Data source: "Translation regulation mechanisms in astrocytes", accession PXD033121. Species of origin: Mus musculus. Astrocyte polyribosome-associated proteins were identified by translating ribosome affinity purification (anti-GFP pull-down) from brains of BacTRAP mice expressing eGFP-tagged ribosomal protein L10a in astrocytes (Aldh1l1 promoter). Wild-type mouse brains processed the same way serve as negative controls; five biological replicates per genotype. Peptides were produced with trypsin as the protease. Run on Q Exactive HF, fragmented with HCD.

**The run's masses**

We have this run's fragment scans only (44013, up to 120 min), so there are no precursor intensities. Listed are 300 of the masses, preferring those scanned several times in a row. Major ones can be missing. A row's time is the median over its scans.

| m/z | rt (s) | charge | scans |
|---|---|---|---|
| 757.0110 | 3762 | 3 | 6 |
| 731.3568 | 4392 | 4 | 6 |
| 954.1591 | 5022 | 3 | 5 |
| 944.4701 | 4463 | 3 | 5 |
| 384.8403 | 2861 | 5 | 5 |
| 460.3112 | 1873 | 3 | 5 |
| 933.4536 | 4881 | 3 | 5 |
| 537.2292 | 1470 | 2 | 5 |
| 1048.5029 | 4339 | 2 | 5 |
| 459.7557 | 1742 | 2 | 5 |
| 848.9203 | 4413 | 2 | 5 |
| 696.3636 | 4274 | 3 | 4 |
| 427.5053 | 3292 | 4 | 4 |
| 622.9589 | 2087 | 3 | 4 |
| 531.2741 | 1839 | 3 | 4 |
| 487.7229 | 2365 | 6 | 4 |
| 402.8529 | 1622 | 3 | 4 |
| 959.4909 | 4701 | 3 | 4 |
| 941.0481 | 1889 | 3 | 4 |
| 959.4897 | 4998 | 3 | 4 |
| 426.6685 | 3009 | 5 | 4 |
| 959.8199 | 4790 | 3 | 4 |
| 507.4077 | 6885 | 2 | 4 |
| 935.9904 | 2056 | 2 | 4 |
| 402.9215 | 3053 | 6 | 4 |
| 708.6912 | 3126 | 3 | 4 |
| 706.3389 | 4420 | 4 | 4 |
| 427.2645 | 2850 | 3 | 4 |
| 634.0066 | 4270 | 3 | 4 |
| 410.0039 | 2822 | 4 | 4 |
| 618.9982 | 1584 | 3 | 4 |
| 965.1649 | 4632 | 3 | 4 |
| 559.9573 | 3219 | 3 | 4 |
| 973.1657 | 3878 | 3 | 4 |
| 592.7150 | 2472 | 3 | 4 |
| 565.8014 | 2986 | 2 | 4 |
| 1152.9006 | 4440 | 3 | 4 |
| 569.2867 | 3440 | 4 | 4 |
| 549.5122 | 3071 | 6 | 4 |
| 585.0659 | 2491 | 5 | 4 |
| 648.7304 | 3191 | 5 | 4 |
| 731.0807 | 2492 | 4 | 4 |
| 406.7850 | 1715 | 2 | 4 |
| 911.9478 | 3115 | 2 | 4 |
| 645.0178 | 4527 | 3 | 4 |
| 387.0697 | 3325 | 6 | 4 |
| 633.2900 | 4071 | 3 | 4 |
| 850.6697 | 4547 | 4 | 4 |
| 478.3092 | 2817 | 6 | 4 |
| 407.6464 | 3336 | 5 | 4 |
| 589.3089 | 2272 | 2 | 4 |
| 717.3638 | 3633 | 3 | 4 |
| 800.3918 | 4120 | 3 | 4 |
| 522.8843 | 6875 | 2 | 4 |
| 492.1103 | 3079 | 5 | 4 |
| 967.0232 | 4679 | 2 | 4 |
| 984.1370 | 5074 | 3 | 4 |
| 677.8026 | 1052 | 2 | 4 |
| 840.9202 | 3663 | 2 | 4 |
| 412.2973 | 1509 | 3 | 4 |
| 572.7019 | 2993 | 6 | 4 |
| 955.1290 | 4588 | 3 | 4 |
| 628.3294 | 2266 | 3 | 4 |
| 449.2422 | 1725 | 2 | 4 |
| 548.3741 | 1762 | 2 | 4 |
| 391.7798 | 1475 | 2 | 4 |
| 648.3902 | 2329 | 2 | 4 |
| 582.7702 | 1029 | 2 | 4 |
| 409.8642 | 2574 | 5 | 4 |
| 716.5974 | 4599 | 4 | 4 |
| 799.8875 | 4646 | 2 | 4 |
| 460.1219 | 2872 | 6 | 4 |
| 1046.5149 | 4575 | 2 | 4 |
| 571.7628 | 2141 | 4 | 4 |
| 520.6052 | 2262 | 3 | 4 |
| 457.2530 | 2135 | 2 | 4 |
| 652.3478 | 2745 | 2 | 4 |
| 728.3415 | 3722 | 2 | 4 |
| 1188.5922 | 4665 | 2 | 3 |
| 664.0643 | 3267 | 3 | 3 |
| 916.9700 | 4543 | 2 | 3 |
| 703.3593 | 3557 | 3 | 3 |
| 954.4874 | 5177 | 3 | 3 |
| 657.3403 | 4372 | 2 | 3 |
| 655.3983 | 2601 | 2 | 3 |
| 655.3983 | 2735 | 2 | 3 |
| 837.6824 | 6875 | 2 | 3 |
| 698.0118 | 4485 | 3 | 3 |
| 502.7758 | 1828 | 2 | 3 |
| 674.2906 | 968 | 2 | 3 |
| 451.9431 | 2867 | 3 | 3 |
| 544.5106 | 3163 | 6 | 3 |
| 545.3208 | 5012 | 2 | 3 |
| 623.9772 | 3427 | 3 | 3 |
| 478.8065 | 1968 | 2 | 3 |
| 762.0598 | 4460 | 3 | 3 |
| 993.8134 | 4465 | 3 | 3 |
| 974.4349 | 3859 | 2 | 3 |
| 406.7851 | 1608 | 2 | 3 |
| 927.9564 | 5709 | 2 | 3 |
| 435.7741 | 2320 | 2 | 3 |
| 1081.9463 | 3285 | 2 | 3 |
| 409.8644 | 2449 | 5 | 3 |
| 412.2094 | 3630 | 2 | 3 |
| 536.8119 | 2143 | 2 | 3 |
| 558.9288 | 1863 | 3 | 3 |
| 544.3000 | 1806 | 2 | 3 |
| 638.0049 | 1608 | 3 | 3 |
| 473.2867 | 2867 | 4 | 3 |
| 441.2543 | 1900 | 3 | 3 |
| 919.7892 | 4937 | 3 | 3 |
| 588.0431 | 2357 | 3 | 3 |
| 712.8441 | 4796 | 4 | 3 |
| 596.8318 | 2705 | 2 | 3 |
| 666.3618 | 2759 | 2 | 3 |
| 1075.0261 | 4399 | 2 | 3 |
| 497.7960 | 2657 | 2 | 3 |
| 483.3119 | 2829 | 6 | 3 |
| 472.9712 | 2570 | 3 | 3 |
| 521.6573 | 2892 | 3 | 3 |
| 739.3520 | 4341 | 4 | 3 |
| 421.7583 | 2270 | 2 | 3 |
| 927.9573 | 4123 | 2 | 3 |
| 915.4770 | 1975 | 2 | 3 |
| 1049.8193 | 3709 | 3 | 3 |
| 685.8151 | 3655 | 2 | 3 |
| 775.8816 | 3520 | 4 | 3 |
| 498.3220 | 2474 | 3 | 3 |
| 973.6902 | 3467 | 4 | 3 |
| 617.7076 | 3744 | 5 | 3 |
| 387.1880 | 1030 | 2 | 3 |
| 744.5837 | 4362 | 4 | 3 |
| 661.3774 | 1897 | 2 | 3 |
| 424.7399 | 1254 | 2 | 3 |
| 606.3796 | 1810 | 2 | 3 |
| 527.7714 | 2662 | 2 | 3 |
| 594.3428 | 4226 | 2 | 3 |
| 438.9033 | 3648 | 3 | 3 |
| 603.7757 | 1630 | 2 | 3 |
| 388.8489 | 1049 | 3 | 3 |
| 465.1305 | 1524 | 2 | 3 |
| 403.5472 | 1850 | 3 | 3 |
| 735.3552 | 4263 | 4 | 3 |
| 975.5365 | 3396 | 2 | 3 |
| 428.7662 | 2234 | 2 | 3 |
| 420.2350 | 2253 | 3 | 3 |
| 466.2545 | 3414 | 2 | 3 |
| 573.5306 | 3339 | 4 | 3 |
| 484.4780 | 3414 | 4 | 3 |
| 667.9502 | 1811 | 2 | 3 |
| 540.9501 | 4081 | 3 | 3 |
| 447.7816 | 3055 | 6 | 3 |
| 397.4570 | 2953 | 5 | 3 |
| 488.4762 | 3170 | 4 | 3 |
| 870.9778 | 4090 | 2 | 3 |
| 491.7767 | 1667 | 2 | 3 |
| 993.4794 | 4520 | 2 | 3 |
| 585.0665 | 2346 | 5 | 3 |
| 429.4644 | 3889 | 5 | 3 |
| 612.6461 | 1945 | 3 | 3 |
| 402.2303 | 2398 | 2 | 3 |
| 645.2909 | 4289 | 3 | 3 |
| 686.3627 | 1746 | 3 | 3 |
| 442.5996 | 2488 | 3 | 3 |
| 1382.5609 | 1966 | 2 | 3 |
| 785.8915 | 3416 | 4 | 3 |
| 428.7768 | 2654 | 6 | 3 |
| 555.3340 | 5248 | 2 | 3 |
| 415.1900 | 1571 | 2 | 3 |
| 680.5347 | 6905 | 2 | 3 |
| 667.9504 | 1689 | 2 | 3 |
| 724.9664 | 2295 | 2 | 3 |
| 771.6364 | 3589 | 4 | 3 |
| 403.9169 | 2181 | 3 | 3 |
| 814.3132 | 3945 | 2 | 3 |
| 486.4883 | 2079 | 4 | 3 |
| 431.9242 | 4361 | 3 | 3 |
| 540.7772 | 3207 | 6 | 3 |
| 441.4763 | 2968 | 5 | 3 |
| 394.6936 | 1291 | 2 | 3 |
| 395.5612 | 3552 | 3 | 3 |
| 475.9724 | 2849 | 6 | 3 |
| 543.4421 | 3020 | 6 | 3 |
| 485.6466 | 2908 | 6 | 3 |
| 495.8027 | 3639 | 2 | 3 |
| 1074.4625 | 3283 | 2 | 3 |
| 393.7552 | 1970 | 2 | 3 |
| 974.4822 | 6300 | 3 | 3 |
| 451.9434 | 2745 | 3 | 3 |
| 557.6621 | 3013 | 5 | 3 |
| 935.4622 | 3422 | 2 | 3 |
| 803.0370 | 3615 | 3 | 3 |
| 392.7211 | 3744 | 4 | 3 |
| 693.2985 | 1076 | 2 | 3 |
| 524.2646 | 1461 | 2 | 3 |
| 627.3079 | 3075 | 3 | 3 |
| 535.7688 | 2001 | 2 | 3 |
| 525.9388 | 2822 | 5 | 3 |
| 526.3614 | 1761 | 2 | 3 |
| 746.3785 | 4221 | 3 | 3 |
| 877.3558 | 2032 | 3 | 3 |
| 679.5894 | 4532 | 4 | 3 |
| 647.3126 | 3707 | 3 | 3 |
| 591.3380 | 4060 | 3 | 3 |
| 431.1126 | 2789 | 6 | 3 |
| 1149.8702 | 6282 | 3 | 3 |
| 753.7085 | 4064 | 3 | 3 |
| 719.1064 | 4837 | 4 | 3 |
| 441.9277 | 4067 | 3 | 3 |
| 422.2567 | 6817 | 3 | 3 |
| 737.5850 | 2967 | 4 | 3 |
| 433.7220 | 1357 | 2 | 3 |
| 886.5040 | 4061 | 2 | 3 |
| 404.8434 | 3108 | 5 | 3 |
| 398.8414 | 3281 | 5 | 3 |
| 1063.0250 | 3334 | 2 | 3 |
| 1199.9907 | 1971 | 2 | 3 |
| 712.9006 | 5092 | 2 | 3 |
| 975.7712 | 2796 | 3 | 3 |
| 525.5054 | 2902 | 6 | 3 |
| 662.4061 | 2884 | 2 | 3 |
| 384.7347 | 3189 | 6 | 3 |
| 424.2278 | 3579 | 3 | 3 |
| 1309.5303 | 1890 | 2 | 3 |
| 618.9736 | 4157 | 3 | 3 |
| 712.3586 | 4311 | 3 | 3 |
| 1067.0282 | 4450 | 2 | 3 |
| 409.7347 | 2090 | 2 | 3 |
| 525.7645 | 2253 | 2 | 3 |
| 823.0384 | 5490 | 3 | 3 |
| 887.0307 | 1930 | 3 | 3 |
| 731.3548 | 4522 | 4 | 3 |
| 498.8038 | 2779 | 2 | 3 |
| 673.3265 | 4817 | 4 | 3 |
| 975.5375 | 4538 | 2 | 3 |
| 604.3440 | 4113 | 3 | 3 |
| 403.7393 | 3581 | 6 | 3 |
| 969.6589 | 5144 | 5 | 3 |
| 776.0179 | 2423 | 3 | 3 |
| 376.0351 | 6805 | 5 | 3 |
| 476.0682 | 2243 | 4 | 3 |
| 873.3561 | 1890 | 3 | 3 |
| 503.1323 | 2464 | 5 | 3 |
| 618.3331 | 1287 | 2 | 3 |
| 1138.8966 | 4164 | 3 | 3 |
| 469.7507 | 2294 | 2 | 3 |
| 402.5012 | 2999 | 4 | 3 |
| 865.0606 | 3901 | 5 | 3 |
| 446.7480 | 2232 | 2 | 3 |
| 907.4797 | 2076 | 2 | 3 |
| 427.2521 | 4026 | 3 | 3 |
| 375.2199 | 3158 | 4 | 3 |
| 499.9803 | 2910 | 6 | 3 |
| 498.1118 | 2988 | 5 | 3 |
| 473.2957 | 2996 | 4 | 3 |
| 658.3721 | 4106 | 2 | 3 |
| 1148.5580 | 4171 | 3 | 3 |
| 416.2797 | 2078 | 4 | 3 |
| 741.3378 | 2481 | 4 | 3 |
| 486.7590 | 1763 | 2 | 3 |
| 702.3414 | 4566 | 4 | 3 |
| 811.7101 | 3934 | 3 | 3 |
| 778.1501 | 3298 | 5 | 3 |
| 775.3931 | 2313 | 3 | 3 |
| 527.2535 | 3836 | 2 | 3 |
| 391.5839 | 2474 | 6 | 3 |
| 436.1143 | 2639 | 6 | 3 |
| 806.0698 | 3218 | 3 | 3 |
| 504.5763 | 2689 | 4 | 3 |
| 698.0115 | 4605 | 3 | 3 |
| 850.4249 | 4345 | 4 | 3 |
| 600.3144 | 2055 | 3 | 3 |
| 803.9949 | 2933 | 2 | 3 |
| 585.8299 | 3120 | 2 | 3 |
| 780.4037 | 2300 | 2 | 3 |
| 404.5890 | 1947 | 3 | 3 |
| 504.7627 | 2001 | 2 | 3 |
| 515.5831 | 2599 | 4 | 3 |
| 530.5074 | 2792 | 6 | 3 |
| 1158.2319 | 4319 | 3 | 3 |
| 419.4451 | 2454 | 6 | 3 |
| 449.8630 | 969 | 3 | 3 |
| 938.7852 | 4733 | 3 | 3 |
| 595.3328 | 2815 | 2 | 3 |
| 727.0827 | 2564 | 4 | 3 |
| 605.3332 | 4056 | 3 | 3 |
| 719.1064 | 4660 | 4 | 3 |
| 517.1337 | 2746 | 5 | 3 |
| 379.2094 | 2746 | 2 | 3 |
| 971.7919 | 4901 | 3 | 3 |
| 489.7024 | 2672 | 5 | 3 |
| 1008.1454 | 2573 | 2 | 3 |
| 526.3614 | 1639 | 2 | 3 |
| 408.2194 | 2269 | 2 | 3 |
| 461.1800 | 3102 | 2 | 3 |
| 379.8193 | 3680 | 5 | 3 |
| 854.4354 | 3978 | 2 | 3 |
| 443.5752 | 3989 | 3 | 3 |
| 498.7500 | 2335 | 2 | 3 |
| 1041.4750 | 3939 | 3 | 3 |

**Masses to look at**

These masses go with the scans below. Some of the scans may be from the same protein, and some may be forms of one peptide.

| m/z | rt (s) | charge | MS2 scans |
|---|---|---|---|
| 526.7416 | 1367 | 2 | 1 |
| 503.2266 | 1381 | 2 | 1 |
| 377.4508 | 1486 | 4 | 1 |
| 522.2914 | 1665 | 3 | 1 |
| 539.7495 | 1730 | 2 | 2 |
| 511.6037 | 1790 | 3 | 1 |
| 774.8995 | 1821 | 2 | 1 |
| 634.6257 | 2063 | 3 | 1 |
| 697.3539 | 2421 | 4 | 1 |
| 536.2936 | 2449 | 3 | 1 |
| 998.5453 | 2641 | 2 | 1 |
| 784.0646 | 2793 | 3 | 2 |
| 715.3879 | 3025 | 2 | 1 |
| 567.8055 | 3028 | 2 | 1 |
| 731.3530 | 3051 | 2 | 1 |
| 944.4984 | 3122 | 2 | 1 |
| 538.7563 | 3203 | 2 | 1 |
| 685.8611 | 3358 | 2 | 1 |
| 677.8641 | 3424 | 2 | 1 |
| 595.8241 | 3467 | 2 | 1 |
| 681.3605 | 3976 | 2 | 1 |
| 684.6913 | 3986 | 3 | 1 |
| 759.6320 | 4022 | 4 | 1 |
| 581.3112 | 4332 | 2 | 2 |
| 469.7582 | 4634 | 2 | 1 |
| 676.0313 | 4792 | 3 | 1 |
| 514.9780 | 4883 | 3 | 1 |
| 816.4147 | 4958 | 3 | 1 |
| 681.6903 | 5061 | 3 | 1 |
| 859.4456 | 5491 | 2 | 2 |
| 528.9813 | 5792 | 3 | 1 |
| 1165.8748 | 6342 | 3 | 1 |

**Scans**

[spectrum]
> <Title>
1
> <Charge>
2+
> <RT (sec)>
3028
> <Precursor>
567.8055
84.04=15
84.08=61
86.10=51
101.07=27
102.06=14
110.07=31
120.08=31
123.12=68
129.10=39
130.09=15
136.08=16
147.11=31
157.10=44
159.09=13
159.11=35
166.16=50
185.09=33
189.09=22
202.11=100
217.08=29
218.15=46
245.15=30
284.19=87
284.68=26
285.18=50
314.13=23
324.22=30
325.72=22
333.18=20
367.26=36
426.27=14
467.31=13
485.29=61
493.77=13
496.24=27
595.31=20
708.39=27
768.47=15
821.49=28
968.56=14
Proposed sequence: SPQ(+0.98)LLVYDAK
Certainty: very strong, 99%
Protein: Ig kappa chain V-V region MOPC 149 (P01636)
Assigned peaks:
m/z 84.08: imm(K-NH3)
m/z 86.10: imm(L/I)
m/z 218.15: y2+
m/z 157.10: a2+
m/z 129.10: y1-H2O+
m/z 185.09: b2+
m/z 147.11: y1+
m/z 821.49: y7+
m/z 496.24: y4+
m/z 708.39: y6+
m/z 314.13: b3+
m/z 333.18: y3+
m/z 595.31: y5+
m/z 136.08: imm(Y)
m/z 130.09: y1-NH3+

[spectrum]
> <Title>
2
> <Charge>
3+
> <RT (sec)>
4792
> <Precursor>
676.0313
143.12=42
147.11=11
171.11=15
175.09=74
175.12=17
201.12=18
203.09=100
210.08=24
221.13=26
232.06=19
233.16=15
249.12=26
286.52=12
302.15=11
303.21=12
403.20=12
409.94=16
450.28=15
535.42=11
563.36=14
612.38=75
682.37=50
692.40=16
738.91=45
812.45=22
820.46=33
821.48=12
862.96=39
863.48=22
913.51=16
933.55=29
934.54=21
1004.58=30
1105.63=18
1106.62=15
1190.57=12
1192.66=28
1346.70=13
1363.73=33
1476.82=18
Proposed sequence: MAVTFIGNSTAIQELFKR
Certainty: very strong, 99%
Protein: Tubulin beta-5 chain (Tubb5, P99024)
Assigned peaks:
m/z 203.09: b2+
m/z 175.09: a2+
m/z 682.37: y12++
m/z 738.91: y13++
m/z 143.12: int AV-CO
m/z 862.96: y15++
m/z 820.46: y6+
m/z 1363.73: y12+
m/z 1004.58: y8+
m/z 933.55: y7+
m/z 1192.66: y10+
m/z 221.13: int TF-CO
m/z 249.12: int TF
m/z 812.45: y14++
m/z 1476.82: y13+
m/z 201.12: int VT
m/z 1105.63: y9+
m/z 175.12: y1+
m/z 692.40: y5+
m/z 171.11: int AV
m/z 450.28: y3+
m/z 563.36: y4+
m/z 1346.70: y12-NH3+
m/z 403.20: b4+
m/z 303.21: y2+
m/z 302.15: b3+

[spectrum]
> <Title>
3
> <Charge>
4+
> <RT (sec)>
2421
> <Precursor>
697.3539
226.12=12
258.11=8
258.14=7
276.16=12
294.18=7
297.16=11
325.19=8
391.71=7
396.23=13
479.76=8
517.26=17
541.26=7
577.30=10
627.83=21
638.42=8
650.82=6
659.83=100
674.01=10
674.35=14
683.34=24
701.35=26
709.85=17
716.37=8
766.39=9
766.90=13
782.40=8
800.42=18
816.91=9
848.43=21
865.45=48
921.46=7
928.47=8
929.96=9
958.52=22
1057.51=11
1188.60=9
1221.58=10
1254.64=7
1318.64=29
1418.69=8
Proposed sequence: KETSAPSVQEPTLTETEPQTKLDEK
Certainty: very strong, 99%
Protein: Microtubule-associated protein 2 (Map2, P20357)
Assigned peaks:
m/z 865.45: y15++
m/z 701.35: b7+
m/z 683.34: b7-H2O+
m/z 958.52: y8+
m/z 800.42: b8+
m/z 517.26: b5+
m/z 709.85: y12++
m/z 766.90: y13++ isotope
m/z 276.16: y2+
m/z 226.12: int PQ
m/z 1057.51: b10+
m/z 577.30: y15+++
m/z 929.96: y16++
m/z 766.39: y13++
m/z 1188.60: y10+
m/z 816.91: y14++
m/z 782.40: b8-H2O+
m/z 258.11: int QE
m/z 928.47: b9+
m/z 1418.69: y12+
m/z 479.76: y8++
m/z 258.14: b2+
m/z 541.26: int PSVQE
m/z 391.71: b8-H2O++
m/z 921.46: y16-NH3++
m/z 650.82: y11-NH3++

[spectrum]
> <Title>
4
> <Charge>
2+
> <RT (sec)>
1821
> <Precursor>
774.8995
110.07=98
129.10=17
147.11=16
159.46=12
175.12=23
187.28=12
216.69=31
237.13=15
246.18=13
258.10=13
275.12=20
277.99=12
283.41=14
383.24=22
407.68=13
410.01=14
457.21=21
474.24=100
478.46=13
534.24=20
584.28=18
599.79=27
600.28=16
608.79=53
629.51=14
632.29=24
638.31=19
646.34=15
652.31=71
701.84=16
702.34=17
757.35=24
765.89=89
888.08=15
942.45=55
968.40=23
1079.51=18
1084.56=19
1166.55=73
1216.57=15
Proposed sequence: none found

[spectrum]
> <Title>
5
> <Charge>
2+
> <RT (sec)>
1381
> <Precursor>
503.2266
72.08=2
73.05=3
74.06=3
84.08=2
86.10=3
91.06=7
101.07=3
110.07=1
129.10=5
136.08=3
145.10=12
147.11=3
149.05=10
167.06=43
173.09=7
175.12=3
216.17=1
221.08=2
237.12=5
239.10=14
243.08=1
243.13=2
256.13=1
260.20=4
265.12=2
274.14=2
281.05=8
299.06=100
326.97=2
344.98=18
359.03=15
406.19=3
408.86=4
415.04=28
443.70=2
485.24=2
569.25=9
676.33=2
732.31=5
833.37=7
Proposed sequence: TATYYC(+57.02)AR
Certainty: strong, 85%
Protein: a variant or close relative of MAb 31C6 heavy chain (HC, A0A0B6VMB2)
Assigned peaks:
m/z 145.10: a2+
m/z 569.25: y4+
m/z 173.09: b2+
m/z 833.37: y6+
m/z 732.31: y5+
m/z 136.08: imm(Y)
m/z 74.06: a1+
m/z 175.12: y1+
m/z 406.19: y3+
m/z 443.70: y7-H2O++
m/z 274.14: b3+
m/z 256.13: b3-H2O+

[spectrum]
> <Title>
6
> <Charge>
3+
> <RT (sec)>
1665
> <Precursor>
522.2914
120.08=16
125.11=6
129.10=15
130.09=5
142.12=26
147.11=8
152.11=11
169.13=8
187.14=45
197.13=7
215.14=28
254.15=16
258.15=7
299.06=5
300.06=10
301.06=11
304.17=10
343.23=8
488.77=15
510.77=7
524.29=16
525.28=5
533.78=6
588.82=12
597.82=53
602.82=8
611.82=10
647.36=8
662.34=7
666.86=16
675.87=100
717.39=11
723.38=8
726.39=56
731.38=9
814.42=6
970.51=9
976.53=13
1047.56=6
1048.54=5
Proposed sequence: LTGVFAPRPSTGPHK
Certainty: very strong, 99%
Protein: Small ribosomal subunit protein eS4 (Rps4x, P62702)
Assigned peaks:
m/z 675.87: y13++
m/z 726.39: y14++
m/z 597.82: y11++
m/z 187.14: a2+
m/z 215.14: b2+
m/z 254.15: b3-H2O+
m/z 120.08: imm(F)
m/z 524.29: y10++
m/z 666.86: y13-H2O++
m/z 129.10: y1-H2O+
m/z 488.77: y9++
m/z 976.53: y9+
m/z 588.82: y11-H2O++
m/z 717.39: y14-H2O++
m/z 304.17: int GVF
m/z 647.36: y12++
m/z 147.11: y1+
m/z 723.38: y7+
m/z 258.15: int TGV
m/z 197.13: b2-H2O+
m/z 1047.56: y10+
m/z 130.09: y1-NH3+

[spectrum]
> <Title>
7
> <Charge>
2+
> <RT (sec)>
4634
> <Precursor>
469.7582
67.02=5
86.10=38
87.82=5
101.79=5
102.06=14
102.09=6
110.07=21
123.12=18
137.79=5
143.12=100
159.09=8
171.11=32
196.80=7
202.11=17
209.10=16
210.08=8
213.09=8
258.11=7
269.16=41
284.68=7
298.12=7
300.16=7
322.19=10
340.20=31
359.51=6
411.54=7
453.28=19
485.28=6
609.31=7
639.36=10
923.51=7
Proposed sequence: GLEWLAHI
Certainty: very strong, 99%
Protein: a variant or close relative of MAb 31C6 heavy chain (HC, A0A0B6VMB2)
Assigned peaks:
m/z 143.12: a2+
m/z 269.16: y2+
m/z 86.10: imm(L/I)
m/z 171.11: b2+
m/z 340.20: y3+
m/z 110.07: imm(H)
m/z 453.28: y4+
m/z 209.10: int AH
m/z 102.06: imm(E)
m/z 322.19: y3-H2O+
m/z 639.36: y5+
m/z 159.09: imm(W)
m/z 300.16: b3+

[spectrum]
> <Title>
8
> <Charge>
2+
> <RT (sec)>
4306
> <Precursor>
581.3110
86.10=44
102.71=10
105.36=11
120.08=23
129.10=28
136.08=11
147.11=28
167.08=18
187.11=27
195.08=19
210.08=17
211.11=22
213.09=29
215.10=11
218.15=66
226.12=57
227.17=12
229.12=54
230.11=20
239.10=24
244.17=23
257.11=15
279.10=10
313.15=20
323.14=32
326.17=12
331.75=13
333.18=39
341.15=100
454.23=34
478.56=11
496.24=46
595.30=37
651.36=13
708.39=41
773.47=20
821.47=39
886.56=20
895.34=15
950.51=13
Relative to scan 1, this peptide measures about 27.01 Da heavier. Shared peaks include that scan's y1+, y2+, y3+, y4+, y5+, y6+ and y7+. Shifted by that mass: scan 1's b3+ to 341.15.
Proposed sequence: (+27.99)-SPQLLVYDAK
Certainty: strong, 85%
Protein: Ig kappa chain V-V region MOPC 149 (P01636)
Assigned peaks:
m/z 341.15: b3+
m/z 218.15: y2+
m/z 226.12: int PQ
m/z 496.24: y4+
m/z 86.10: imm(L/I)
m/z 708.39: y6+
m/z 821.47: y7+
m/z 333.18: y3+
m/z 595.30: y5+
m/z 454.23: b4+
m/z 323.14: b3-H2O+
m/z 213.09: b2+
m/z 147.11: y1+
m/z 129.10: y1-H2O+
m/z 313.15: a3+
m/z 195.08: b2-H2O+
m/z 227.17: int LL
m/z 136.08: imm(Y)
m/z 279.10: int YD

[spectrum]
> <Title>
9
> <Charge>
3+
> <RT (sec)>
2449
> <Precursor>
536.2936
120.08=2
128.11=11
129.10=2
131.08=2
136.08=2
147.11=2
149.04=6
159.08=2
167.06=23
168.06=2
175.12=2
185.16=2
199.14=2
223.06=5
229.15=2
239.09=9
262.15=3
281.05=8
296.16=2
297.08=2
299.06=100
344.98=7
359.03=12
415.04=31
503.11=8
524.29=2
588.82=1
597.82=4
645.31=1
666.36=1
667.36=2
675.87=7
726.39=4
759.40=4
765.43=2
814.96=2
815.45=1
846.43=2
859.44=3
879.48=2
Proposed sequence: (+42.01)-LTGVFAPRPSTGPHK
Certainty: weak, 40%
Protein: Small ribosomal subunit protein eS4 (Rps4x, P62702), if the peptide is right
Assigned peaks:
m/z 128.11: a1+
m/z 675.87: y13++
m/z 726.39: y14++
m/z 597.82: y11++
m/z 296.16: b3-H2O+
m/z 229.15: a2+
m/z 129.10: y1-H2O+
m/z 120.08: imm(F)
m/z 667.36: y13-NH3++
m/z 147.11: y1+
m/z 524.29: y10++
m/z 879.48: y8+
m/z 588.82: y11-H2O++

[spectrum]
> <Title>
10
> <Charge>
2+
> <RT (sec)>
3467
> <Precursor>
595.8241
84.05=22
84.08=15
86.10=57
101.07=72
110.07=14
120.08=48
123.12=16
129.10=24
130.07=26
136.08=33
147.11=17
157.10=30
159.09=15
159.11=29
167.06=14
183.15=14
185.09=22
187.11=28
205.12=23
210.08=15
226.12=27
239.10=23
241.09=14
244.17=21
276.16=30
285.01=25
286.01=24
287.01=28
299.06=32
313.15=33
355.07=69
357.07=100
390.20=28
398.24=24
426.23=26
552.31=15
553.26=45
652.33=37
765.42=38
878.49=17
Proposed sequence: SPQLLVYD(+57.02)AK
Certainty: moderate, 75%
Protein: Ig kappa chain V-V region MOPC 149 (P01636), if the peptide is right
Assigned peaks:
m/z 101.07: imm(Q)
m/z 86.10: imm(L/I)
m/z 553.26: y4+
m/z 765.42: y6+
m/z 652.33: y5+
m/z 136.08: imm(Y)
m/z 313.15: b3+
m/z 157.10: a2+
m/z 390.20: y3+
m/z 426.23: b4+
m/z 129.10: y1-H2O+
m/z 398.24: a4+
m/z 84.05: imm(Q-NH3)
m/z 185.09: b2+
m/z 878.49: y7+
m/z 147.11: y1+
m/z 552.31: y9++
m/z 84.08: imm(K-NH3)

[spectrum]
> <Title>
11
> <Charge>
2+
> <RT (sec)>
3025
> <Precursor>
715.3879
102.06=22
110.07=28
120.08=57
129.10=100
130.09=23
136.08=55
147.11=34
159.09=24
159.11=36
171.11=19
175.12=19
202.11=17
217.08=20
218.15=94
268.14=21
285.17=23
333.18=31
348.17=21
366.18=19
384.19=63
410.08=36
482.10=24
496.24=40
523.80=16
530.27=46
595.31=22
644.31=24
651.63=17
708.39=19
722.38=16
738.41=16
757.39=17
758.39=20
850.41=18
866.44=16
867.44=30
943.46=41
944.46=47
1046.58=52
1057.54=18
Compared with scan 8, the neutral mass is about 268.15 Da heavier. Recurring here: that scan's y1+, y2+, y3+, y4+, y5+ and y6+. Shifted by that mass: that scan's b4+ to 722.38 (b7+ here).
Proposed sequence: (-17.03)-QGKSPQLLVYDAK
Certainty: very strong, 99%
Protein: Ig kappa chain V-V region MOPC 149 (P01636)
Assigned peaks:
m/z 129.10: y1-H2O+
m/z 218.15: y2+
m/z 384.19: b4+
m/z 136.08: imm(Y)
m/z 1046.58: y9+
m/z 496.24: y4+
m/z 147.11: y1+
m/z 333.18: y3+
m/z 130.09: y1-NH3+
m/z 595.31: y5+
m/z 366.18: b4-H2O+
m/z 708.39: y6+
m/z 722.38: b7+
m/z 523.80: y9++

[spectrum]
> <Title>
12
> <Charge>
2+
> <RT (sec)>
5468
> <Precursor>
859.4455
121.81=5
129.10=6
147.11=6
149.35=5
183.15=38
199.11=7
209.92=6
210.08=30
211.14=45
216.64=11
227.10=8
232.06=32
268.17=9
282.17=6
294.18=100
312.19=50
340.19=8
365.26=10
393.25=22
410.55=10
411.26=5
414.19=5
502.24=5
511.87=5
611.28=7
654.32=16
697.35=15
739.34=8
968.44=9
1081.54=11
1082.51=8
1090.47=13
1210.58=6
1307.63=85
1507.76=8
Proposed sequence: (+26.02)-ALTVPELTQQMFDAK
Certainty: strong, 85%
Protein: Tubulin beta-4B chain (Tubb4b, P68372) (or a close relative)
Assigned peaks:
m/z 294.18: b3-H2O+
m/z 1307.63: y11+
m/z 312.19: b3+
m/z 211.14: b2+
m/z 183.15: a2+
m/z 393.25: b4-H2O+
m/z 654.32: y11++
m/z 697.35: int PELTQQ
m/z 1081.54: y9+
m/z 968.44: y8+
m/z 1507.76: y13+
m/z 340.19: int PEL
m/z 739.34: y6+
m/z 227.10: int PE
m/z 611.28: y5+
m/z 199.11: int PE-CO
m/z 1210.58: y10+
m/z 129.10: y1-H2O+
m/z 147.11: y1+
m/z 411.26: b4+

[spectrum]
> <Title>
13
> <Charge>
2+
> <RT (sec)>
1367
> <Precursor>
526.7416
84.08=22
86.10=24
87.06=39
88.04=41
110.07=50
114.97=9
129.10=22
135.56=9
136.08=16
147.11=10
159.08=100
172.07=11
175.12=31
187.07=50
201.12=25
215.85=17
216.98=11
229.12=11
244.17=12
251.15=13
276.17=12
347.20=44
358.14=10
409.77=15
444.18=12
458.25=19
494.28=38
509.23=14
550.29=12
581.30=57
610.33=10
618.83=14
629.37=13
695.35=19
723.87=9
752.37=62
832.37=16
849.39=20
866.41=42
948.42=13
Proposed sequence: DANGNSFATR
Certainty: very strong, 99%
Protein: Small ribosomal subunit protein eS4 (Rps4x, P62702)
Assigned peaks:
m/z 159.08: a2+
m/z 752.37: y7+
m/z 581.30: y5+
m/z 187.07: b2+
m/z 347.20: y3+
m/z 866.41: y8+
m/z 88.04: a1+
m/z 87.06: imm(N)
m/z 494.28: y4+
m/z 175.12: y1+
m/z 849.39: y8-NH3+
m/z 695.35: y6+
m/z 276.17: y2+
m/z 172.07: int NG
m/z 358.14: b4+

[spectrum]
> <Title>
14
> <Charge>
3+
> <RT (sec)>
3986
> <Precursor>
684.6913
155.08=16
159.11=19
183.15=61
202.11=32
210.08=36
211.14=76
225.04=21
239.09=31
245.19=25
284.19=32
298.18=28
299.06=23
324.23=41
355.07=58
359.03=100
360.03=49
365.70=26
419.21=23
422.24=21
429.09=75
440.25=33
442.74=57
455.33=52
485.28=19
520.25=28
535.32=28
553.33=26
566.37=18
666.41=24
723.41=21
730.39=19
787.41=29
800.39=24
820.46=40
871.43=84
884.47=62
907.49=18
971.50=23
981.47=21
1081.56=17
Proposed sequence: KDEWGLAAPISPGPLTPM(+15.99)R
Certainty: strong, 90%
Protein: Microtubule-associated protein 2 (Map2, P20357)
Assigned peaks:
m/z 871.43: b8+
m/z 884.47: y8+
m/z 442.74: y8++
m/z 787.41: y7+
m/z 298.18: int PIS
m/z 520.25: y4+
m/z 365.70: y6++
m/z 800.39: b7+
m/z 419.21: y3+
m/z 971.50: y9+
m/z 723.41: y7-CH4SO+
m/z 730.39: y6+
m/z 907.49: y9-CH4SO+
m/z 1081.56: b10+

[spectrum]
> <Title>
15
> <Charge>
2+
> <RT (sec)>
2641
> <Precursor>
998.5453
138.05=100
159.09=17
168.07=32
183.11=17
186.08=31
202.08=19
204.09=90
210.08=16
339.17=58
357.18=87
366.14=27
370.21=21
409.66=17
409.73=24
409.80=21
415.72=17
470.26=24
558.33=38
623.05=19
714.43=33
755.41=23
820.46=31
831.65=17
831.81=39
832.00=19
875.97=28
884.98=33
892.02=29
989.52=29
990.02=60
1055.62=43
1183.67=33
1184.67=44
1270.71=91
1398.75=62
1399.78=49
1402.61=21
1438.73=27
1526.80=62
Proposed sequence: Q(+0.98)VQLQQSGAELVRPGASVK
Certainty: weak, 50%
Lower-ranked matches: QVQ(+0.98)LQQSGAELVRPGASVK (weak, 45%)
The fragments leave the site open.
Protein: IgG heavy chain variable domain (A0A1X9HIH8)
Assigned peaks, assuming the first:
m/z 1270.71: y13+
m/z 357.18: b3+
m/z 1526.80: y15+
m/z 1398.75: y14+
m/z 990.02: prec-NH3++
m/z 339.17: b3-H2O+
m/z 1184.67: y12+ isotope
m/z 1055.62: y10+
m/z 558.33: y6+
m/z 1183.67: y12+
m/z 714.43: y7+
m/z 820.46: y16++
m/z 989.52: prec-H2O++
m/z 875.97: b17++
m/z 470.26: b4+
m/z 755.41: y15-NH3++
m/z 370.21: int QLQ

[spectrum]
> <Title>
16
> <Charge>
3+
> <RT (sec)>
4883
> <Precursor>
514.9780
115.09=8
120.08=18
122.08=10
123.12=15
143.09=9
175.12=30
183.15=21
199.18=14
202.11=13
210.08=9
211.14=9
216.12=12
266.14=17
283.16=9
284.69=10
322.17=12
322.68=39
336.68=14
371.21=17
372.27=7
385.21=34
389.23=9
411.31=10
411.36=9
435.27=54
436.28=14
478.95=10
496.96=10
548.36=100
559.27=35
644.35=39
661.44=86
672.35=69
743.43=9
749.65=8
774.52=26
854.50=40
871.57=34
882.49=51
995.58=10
Proposed sequence: LREC(+57.02)LPLIIFLR
Certainty: very strong, 99%
Protein: Small ribosomal subunit protein eS4 (Rps4x, P62702)
Assigned peaks:
m/z 548.36: y4+
m/z 661.44: y5+
m/z 672.35: b5+
m/z 435.27: y3+
m/z 882.49: b7+
m/z 854.50: a7+
m/z 644.35: a5+
m/z 559.27: b4+
m/z 871.57: y7+
m/z 385.21: b6++
m/z 175.12: y1+
m/z 774.52: y6+
m/z 183.15: int LP-CO
m/z 120.08: imm(F)
m/z 336.68: b5++
m/z 995.58: b8+
m/z 211.14: int LP

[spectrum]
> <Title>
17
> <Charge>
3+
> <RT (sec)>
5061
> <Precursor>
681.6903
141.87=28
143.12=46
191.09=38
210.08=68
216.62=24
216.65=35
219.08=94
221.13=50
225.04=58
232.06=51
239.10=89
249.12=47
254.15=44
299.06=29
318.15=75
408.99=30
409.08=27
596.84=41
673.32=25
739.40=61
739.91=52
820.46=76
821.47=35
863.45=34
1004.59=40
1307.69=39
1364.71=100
Proposed sequence: M(+15.99)AVTFIGN(+0.98)STAIQELFKR
Certainty: strong, 90%
Protein: Tubulin beta-5 chain (Tubb5, P99024)
Assigned peaks:
m/z 1364.71: y12+
m/z 219.08: b2+
m/z 820.46: y6+
m/z 318.15: b3+
m/z 739.40: y13++
m/z 221.13: int TF-CO
m/z 249.12: int TF
m/z 254.15: b3-CH4SO+
m/z 596.84: y10++
m/z 1004.59: y8+
m/z 1307.69: y11+
m/z 191.09: a2+
m/z 863.45: y15++

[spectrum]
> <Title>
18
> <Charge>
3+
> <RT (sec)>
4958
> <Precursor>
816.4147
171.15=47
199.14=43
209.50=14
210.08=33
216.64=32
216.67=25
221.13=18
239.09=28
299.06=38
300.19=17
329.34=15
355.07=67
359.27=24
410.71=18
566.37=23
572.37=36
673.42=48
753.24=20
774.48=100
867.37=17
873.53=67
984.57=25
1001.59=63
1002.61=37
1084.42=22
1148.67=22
Proposed sequence: VVTFC(+57.02)DYAQNTFQVTTGGVVLK
Certainty: strong, 90%
Protein: Complement C1q subcomponent subunit B (C1qb, P14106)
Assigned peaks:
m/z 774.48: y8+
m/z 873.53: y9+
m/z 1001.59: y10+
m/z 673.42: y7+
m/z 171.15: a2+
m/z 199.14: b2+
m/z 572.37: y6+
m/z 984.57: y10-NH3+
m/z 359.27: y3+
m/z 1148.67: y11+
m/z 867.37: b7-H2O+
m/z 300.19: b3+

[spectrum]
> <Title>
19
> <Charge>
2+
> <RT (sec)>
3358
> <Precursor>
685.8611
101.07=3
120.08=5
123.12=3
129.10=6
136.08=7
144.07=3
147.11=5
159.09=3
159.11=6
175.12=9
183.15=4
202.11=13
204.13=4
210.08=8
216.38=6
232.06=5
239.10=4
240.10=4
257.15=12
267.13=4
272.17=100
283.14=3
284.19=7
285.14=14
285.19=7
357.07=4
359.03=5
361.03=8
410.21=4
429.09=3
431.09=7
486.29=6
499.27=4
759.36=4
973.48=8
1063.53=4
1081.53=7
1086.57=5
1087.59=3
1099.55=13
Proposed sequence: (+42.01)-ELLTLDEKDPR
Certainty: moderate, 80%
Protein: Small ribosomal subunit protein uS4 (Rps9, Q6ZWN5), if the peptide is right
Assigned peaks:
m/z 272.17: y2+
m/z 285.14: b2+
m/z 1099.55: b9+
m/z 257.15: a2+
m/z 175.12: y1+
m/z 1086.57: y9+
m/z 759.36: y6+
m/z 499.27: b4+
m/z 267.13: b2-H2O+
m/z 144.07: a1+

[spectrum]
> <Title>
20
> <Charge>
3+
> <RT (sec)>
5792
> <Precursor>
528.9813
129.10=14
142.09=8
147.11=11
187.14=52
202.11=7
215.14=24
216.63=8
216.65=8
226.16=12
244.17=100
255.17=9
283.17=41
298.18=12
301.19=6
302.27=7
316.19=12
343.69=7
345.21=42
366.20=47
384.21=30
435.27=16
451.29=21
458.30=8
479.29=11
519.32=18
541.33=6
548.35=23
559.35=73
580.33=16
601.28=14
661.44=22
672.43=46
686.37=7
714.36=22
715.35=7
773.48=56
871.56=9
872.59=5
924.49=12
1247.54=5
Proposed sequence: no peptide assigned

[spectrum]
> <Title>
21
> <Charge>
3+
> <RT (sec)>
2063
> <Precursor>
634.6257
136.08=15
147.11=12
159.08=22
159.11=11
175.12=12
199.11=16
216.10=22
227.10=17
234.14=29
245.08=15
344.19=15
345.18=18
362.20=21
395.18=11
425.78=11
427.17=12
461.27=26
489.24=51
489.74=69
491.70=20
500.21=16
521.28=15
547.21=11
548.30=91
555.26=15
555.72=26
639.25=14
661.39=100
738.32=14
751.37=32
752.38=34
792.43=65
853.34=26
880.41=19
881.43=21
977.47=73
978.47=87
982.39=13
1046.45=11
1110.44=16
Proposed sequence: M(+15.99)SM(+15.99)KEVDEQMLSVQSK
Certainty: very strong, 99%
Protein: Tubulin beta-4A chain (Tubb4a, Q9D6F9)
Assigned peaks:
m/z 661.39: y6+
m/z 548.30: y5+
m/z 792.43: y7+
m/z 752.38: y13-NH3++
m/z 234.14: y2+
m/z 853.34: b7+
m/z 461.27: y4+
m/z 555.72: b9++
m/z 216.10: int QS
m/z 362.20: y3+
m/z 491.70: b8++
m/z 345.18: y3-NH3+
m/z 1110.44: b9+
m/z 245.08: int DE
m/z 344.19: y3-H2O+
m/z 639.25: b5+
m/z 738.32: b6+
m/z 982.39: b8+
m/z 147.11: y1+
m/z 427.17: b7++
m/z 1046.45: b9-CH4SO+
m/z 547.21: b9-NH3++

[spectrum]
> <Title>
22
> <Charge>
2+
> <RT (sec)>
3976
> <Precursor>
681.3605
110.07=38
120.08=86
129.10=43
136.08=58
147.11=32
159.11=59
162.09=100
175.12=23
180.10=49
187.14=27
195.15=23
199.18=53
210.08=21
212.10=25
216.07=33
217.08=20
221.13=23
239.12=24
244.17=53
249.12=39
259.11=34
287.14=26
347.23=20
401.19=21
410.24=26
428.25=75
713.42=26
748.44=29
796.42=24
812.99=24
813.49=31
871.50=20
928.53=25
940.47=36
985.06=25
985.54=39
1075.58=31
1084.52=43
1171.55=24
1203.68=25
Proposed sequence: (+26.02)-IM(+15.99)NTFSVVPSPK
Certainty: strong, 90%
Protein: Tubulin beta-4B chain (Tubb4b, P68372) (or a close relative)
Assigned peaks:
m/z 120.08: imm(F)
m/z 428.25: y4+
m/z 244.17: y2+
m/z 129.10: y1-H2O+
m/z 147.11: y1+
m/z 1075.58: y10+
m/z 713.42: y7+
m/z 287.14: b2+
m/z 410.24: y4-H2O+
m/z 401.19: b3+

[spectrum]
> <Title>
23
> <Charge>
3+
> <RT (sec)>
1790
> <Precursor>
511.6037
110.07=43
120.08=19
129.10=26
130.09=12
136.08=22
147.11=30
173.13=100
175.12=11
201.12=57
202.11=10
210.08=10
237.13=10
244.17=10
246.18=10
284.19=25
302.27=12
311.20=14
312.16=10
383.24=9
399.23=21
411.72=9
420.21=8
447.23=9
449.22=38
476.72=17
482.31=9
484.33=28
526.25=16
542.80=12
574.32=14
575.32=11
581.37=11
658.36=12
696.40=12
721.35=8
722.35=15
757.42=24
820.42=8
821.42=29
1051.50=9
Proposed sequence: (+26.02)-ERHPGSFDVVHVK
Certainty: weak, 60%
Protein: Small ribosomal subunit protein eS4 (Rps4x, P62702), if the peptide is right
Assigned peaks:
m/z 110.07: imm(H)
m/z 449.22: b3+
m/z 147.11: y1+
m/z 129.10: y1-H2O+
m/z 120.08: imm(F)
m/z 476.72: b8++
m/z 526.25: b9++
m/z 542.80: y10++
m/z 130.09: y1-NH3+
m/z 696.40: y6+
m/z 581.37: y5+
m/z 246.18: y2+
m/z 312.16: b2+
m/z 1051.50: b9+
m/z 482.31: y4+
m/z 383.24: y3+

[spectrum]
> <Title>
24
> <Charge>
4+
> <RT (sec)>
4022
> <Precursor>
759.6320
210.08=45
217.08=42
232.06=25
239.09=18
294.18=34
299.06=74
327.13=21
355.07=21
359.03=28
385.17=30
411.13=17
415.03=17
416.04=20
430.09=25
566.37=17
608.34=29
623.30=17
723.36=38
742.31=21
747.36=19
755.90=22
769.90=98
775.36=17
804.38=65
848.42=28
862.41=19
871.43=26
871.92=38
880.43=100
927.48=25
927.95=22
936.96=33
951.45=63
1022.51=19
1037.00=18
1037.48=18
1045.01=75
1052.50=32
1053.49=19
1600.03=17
Proposed sequence: KDLQGM(+15.99)EGEKLPPVPFAQTFGTNLEDR as its M+2 isotope
Certainty: weak, 55%
Protein: Microtubule-associated protein 2 (Map2, P20357), if the peptide is right
Assigned peaks:
m/z 769.90: b14++
m/z 804.38: y7+
m/z 951.45: y8+
m/z 294.18: int PPV
m/z 1052.50: y9+
m/z 927.48: b17++
m/z 747.36: y6+

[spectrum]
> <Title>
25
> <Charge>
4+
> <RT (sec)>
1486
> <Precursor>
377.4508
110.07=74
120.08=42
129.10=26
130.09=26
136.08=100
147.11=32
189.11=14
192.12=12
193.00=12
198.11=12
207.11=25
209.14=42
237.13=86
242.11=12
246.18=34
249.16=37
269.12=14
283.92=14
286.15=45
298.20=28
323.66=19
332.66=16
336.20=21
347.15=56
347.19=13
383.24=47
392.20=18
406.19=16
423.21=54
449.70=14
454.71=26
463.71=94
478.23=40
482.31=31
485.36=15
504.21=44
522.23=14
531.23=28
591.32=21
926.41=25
Proposed sequence: ERHPGSFDVVHVK
Certainty: very strong, 99%
Protein: Small ribosomal subunit protein eS4 (Rps4x, P62702)
Assigned peaks:
m/z 463.71: b8++
m/z 237.13: int VH
m/z 110.07: imm(H)
m/z 423.21: b3+
m/z 383.24: y3+
m/z 286.15: b2+
m/z 504.21: int PGSFD
m/z 120.08: imm(F)
m/z 209.14: int VH-CO
m/z 246.18: y2+
m/z 147.11: y1+
m/z 482.31: y4+
m/z 130.09: y1-NH3+
m/z 454.71: b8-H2O++
m/z 129.10: y1-H2O+
m/z 926.41: b8+
m/z 336.20: int VVH
m/z 323.66: b6-H2O++
m/z 406.19: b7++
m/z 332.66: b6++
m/z 269.12: b2-NH3+
m/z 242.11: int PGS
m/z 192.12: y3++

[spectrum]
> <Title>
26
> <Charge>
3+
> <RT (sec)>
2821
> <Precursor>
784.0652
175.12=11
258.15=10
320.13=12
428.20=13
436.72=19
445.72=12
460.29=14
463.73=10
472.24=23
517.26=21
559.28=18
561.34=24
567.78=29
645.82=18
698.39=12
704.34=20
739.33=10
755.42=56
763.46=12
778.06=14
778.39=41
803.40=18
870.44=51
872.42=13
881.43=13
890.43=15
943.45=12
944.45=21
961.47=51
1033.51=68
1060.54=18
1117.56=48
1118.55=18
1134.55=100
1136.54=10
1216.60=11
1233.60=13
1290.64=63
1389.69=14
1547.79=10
Proposed sequence: no peptide assigned

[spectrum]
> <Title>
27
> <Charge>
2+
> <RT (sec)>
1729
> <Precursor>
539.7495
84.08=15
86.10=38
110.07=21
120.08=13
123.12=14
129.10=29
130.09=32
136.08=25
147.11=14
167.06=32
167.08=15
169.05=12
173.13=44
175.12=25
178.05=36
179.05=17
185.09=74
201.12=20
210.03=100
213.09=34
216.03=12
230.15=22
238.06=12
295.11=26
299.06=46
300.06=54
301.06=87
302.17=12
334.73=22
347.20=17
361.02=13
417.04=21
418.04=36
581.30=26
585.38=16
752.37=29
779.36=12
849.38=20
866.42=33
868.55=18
Compared with scan 13, the neutral mass is about 26.02 Da heavier. Recurring here: scan 13's y1+, y3+, y5+, y7+ and y8+. Moved by the same mass: that scan's b2+ to 213.09.
Proposed sequence: (+26.02)-DANGNSFATR
Certainty: moderate, 80%
Protein: Small ribosomal subunit protein eS4 (Rps4x, P62702), if the peptide is right
Assigned peaks:
m/z 185.09: a2+
m/z 213.09: b2+
m/z 866.42: y8+
m/z 752.37: y7+
m/z 581.30: y5+
m/z 175.12: y1+
m/z 849.38: y8-NH3+
m/z 347.20: y3+
m/z 120.08: imm(F)

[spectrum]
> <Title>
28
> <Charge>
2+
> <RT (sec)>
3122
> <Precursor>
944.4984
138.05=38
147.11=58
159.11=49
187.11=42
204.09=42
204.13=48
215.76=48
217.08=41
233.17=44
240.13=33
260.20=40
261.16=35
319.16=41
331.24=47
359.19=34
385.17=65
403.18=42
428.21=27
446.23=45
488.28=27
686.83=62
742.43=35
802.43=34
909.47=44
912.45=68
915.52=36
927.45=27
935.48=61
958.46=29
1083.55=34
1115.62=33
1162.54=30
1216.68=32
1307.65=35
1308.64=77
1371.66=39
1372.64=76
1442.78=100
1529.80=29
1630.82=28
Proposed sequence: KETSPETSLIQDEVALK
Certainty: very strong, 99%
Protein: Microtubule-associated protein 2 (Map2, P20357)
Assigned peaks:
m/z 1442.78: y13+
m/z 935.48: prec-H2O++
m/z 147.11: y1+
m/z 331.24: y3+
m/z 446.23: b4+
m/z 260.20: y2+
m/z 915.52: y8+
m/z 802.43: y7+
m/z 359.19: b3+
m/z 1115.62: y10+
m/z 240.13: b2-H2O+
m/z 1216.68: y11+
m/z 1529.80: y14+
m/z 428.21: b4-H2O+

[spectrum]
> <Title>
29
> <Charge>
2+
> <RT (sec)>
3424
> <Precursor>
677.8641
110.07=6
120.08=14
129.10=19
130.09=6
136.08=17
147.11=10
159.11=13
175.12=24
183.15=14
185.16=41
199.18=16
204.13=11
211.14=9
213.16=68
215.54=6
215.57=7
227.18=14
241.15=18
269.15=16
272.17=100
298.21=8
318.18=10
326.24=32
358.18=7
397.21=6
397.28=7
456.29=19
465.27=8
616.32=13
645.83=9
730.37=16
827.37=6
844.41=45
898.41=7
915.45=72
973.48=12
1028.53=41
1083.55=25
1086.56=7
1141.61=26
Proposed sequence: no peptide assigned

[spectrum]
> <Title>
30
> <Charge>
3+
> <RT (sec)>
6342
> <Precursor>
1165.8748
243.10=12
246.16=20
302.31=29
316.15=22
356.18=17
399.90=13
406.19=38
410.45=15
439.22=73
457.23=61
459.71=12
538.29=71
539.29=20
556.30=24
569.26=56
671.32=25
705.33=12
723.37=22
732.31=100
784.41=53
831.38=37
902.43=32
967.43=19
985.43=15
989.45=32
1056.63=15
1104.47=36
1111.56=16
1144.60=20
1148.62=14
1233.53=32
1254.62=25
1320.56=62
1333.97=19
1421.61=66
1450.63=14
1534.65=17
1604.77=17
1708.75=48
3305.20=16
Proposed sequence: ATM(+15.99)TVDKSSSTAYMELARLTSEDSAVYYC(+57.02)AR as its M+2 isotope
Certainty: weak, 60%
Lower-ranked matches: ATMTVDKSSSTAYM(+15.99)ELARLTSEDSAVYYC(+57.02)AR as its M+2 isotope (very weak, 30%)
The fragments leave the site open.
Protein: a variant or close relative of Igh protein (Igh, Q6PJB2)
Assigned peaks, assuming the first:
m/z 732.31: y5+
m/z 1421.61: y12+
m/z 1320.56: y11+
m/z 569.26: y4+
m/z 406.19: y3+
m/z 831.38: y6+
m/z 1104.47: y9+
m/z 989.45: y8+
m/z 902.43: y7+
m/z 1233.53: y10+
m/z 316.15: int TVD
m/z 246.16: y2+

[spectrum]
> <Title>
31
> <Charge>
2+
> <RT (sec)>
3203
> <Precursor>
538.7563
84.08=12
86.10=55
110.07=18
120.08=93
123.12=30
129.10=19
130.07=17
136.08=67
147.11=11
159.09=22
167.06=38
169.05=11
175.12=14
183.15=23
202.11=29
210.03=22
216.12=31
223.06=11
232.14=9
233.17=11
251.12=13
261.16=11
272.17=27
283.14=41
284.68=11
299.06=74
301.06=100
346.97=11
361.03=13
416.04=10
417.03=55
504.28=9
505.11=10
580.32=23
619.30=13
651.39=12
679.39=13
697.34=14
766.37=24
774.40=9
Proposed sequence: FYFDVGSNK
Certainty: very strong, 99%
Protein: Purine-rich element-binding protein gamma (Purg, Q8R4E6)
Assigned peaks:
m/z 120.08: imm(F)
m/z 136.08: imm(Y)
m/z 283.14: a2+
m/z 766.37: y7+
m/z 129.10: y1-H2O+
m/z 619.30: y6+
m/z 84.08: imm(K-NH3)
m/z 261.16: y2+
m/z 147.11: y1+
m/z 504.28: y5+

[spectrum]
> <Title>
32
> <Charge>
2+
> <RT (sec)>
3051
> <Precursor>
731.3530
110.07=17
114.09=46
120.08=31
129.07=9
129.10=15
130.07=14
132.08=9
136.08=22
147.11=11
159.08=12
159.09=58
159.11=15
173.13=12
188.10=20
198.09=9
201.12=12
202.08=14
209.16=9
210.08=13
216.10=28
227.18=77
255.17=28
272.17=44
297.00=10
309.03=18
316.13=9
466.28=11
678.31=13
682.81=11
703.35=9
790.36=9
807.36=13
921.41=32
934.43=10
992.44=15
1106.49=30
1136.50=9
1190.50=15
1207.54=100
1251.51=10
Proposed sequence: (+42.01)-VITNANENYEPR
Certainty: moderate, 75%
Protein: Complement C1q subcomponent subunit B (C1qb, P14106), if the peptide is right
Assigned peaks:
m/z 1207.54: y10+
m/z 227.18: a2+
m/z 114.09: a1+
m/z 272.17: y2+
m/z 921.41: y7+
m/z 1106.49: y9+
m/z 255.17: b2+
m/z 216.10: int TN
m/z 136.08: imm(Y)
m/z 188.10: int TN-CO
m/z 1190.50: y10-NH3+
m/z 992.44: y8+
m/z 807.36: y6+
m/z 678.31: y5+

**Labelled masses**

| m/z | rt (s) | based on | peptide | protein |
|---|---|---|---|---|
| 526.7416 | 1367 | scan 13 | DANGNSFATR | Rps4x |
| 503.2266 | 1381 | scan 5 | TATYYC(+57.02)AR | a variant or close relative of MAb 31C6 heavy chain (A0A0B6VMB2) |
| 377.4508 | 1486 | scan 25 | ERHPGSFDVVHVK | Rps4x |
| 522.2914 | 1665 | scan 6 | LTGVFAPRPSTGPHK | Rps4x |
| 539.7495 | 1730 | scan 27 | (+26.02)-DANGNSFATR (uncertain) | Rps4x, if the peptide is right |
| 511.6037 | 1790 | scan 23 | (+26.02)-ERHPGSFDVVHVK (uncertain) | Rps4x, if the peptide is right |
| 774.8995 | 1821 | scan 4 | no label | - |
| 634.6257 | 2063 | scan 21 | M(+15.99)SM(+15.99)KEVDEQMLSVQSK | Tubb4a |
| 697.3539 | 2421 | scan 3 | KETSAPSVQEPTLTETEPQTKLDEK | Map2 |
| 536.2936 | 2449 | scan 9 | (+42.01)-LTGVFAPRPSTGPHK (only a guess) | Rps4x, if the peptide is right |
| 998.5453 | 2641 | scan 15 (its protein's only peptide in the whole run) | Q(+0.98)VQLQQSGAELVRPGASVK (site uncertain) | IgG heavy chain variable domain (A0A1X9HIH8) (rests on one peptide) |
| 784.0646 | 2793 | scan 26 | no label | - |
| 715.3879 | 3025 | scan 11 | (-17.03)-QGKSPQLLVYDAK | Ig kappa chain V-V region MOPC 149 (P01636) |
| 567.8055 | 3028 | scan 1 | SPQ(+0.98)LLVYDAK | Ig kappa chain V-V region MOPC 149 (P01636) |
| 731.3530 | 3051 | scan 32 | (+42.01)-VITNANENYEPR (uncertain) | C1qb, if the peptide is right |
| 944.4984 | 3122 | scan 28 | KETSPETSLIQDEVALK | Map2 |
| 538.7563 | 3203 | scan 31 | FYFDVGSNK | Purg |
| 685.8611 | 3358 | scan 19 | (+42.01)-ELLTLDEKDPR (uncertain) | Rps9, if the peptide is right |
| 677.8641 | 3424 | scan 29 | no label | - |
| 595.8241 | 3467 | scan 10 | SPQLLVYD(+57.02)AK (uncertain) | Ig kappa chain V-V region MOPC 149 (P01636), if the peptide is right |
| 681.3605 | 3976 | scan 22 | (+26.02)-IM(+15.99)NTFSVVPSPK | Tubb4b (or a close relative) |
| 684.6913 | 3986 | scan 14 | KDEWGLAAPISPGPLTPM(+15.99)R | Map2 |
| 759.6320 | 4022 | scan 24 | KDLQGM(+15.99)EGEKLPPVPFAQTFGTNLEDR as its M+2 isotope (uncertain) | Map2, if the peptide is right |
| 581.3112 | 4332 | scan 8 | (+27.99)-SPQLLVYDAK | Ig kappa chain V-V region MOPC 149 (P01636) |
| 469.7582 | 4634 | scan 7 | GLEWLAHI | a variant or close relative of MAb 31C6 heavy chain (A0A0B6VMB2) |
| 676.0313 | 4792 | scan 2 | MAVTFIGNSTAIQELFKR | Tubb5 |
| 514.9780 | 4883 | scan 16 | LREC(+57.02)LPLIIFLR | Rps4x |
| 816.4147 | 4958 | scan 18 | VVTFC(+57.02)DYAQNTFQVTTGGVVLK | C1qb |
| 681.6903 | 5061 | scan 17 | M(+15.99)AVTFIGN(+0.98)STAIQELFKR | Tubb5 |
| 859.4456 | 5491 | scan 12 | (+26.02)-ALTVPELTQQMFDAK | Tubb4b (or a close relative) |
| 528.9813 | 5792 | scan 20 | no label | - |
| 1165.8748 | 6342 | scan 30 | ATM(+15.99)TVDKSSSTAYMELARLTSEDSAVYYC(+57.02)AR as its M+2 isotope (site uncertain) | a variant or close relative of Igh |

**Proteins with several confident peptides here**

- Scans 1, 8 and 11: 2 peptides of Ig kappa chain V-V region MOPC 149 (P01636). These scans cover residues 40-52 of its 108 residues. Scan 10 may belong here too.
- Scans 3, 14 and 28: 3 peptides of Microtubule-associated protein 2 (Map2, P20357). These scans cover residues 273-291, 419-443 and 1158-1174 of its 1828 residues. Scan 24 may belong here too.
- Scans 5 and 7: 2 peptides of MAb 31C6 heavy chain (HC, A0A0B6VMB2) or of its close relatives.
- Scans 6, 13, 16 and 25: 4 peptides of Small ribosomal subunit protein eS4 (Rps4x, P62702). These scans cover residues 23-49 and 199-221 of its 263 residues. Scans 9, 23 and 27 may belong here too.
- Scans 12 and 22: 2 peptides of Tubulin beta-4B chain (Tubb4b, P68372). These scans cover residues 163-174 and 283-297 of its 445 residues. Each could also come from a close relative.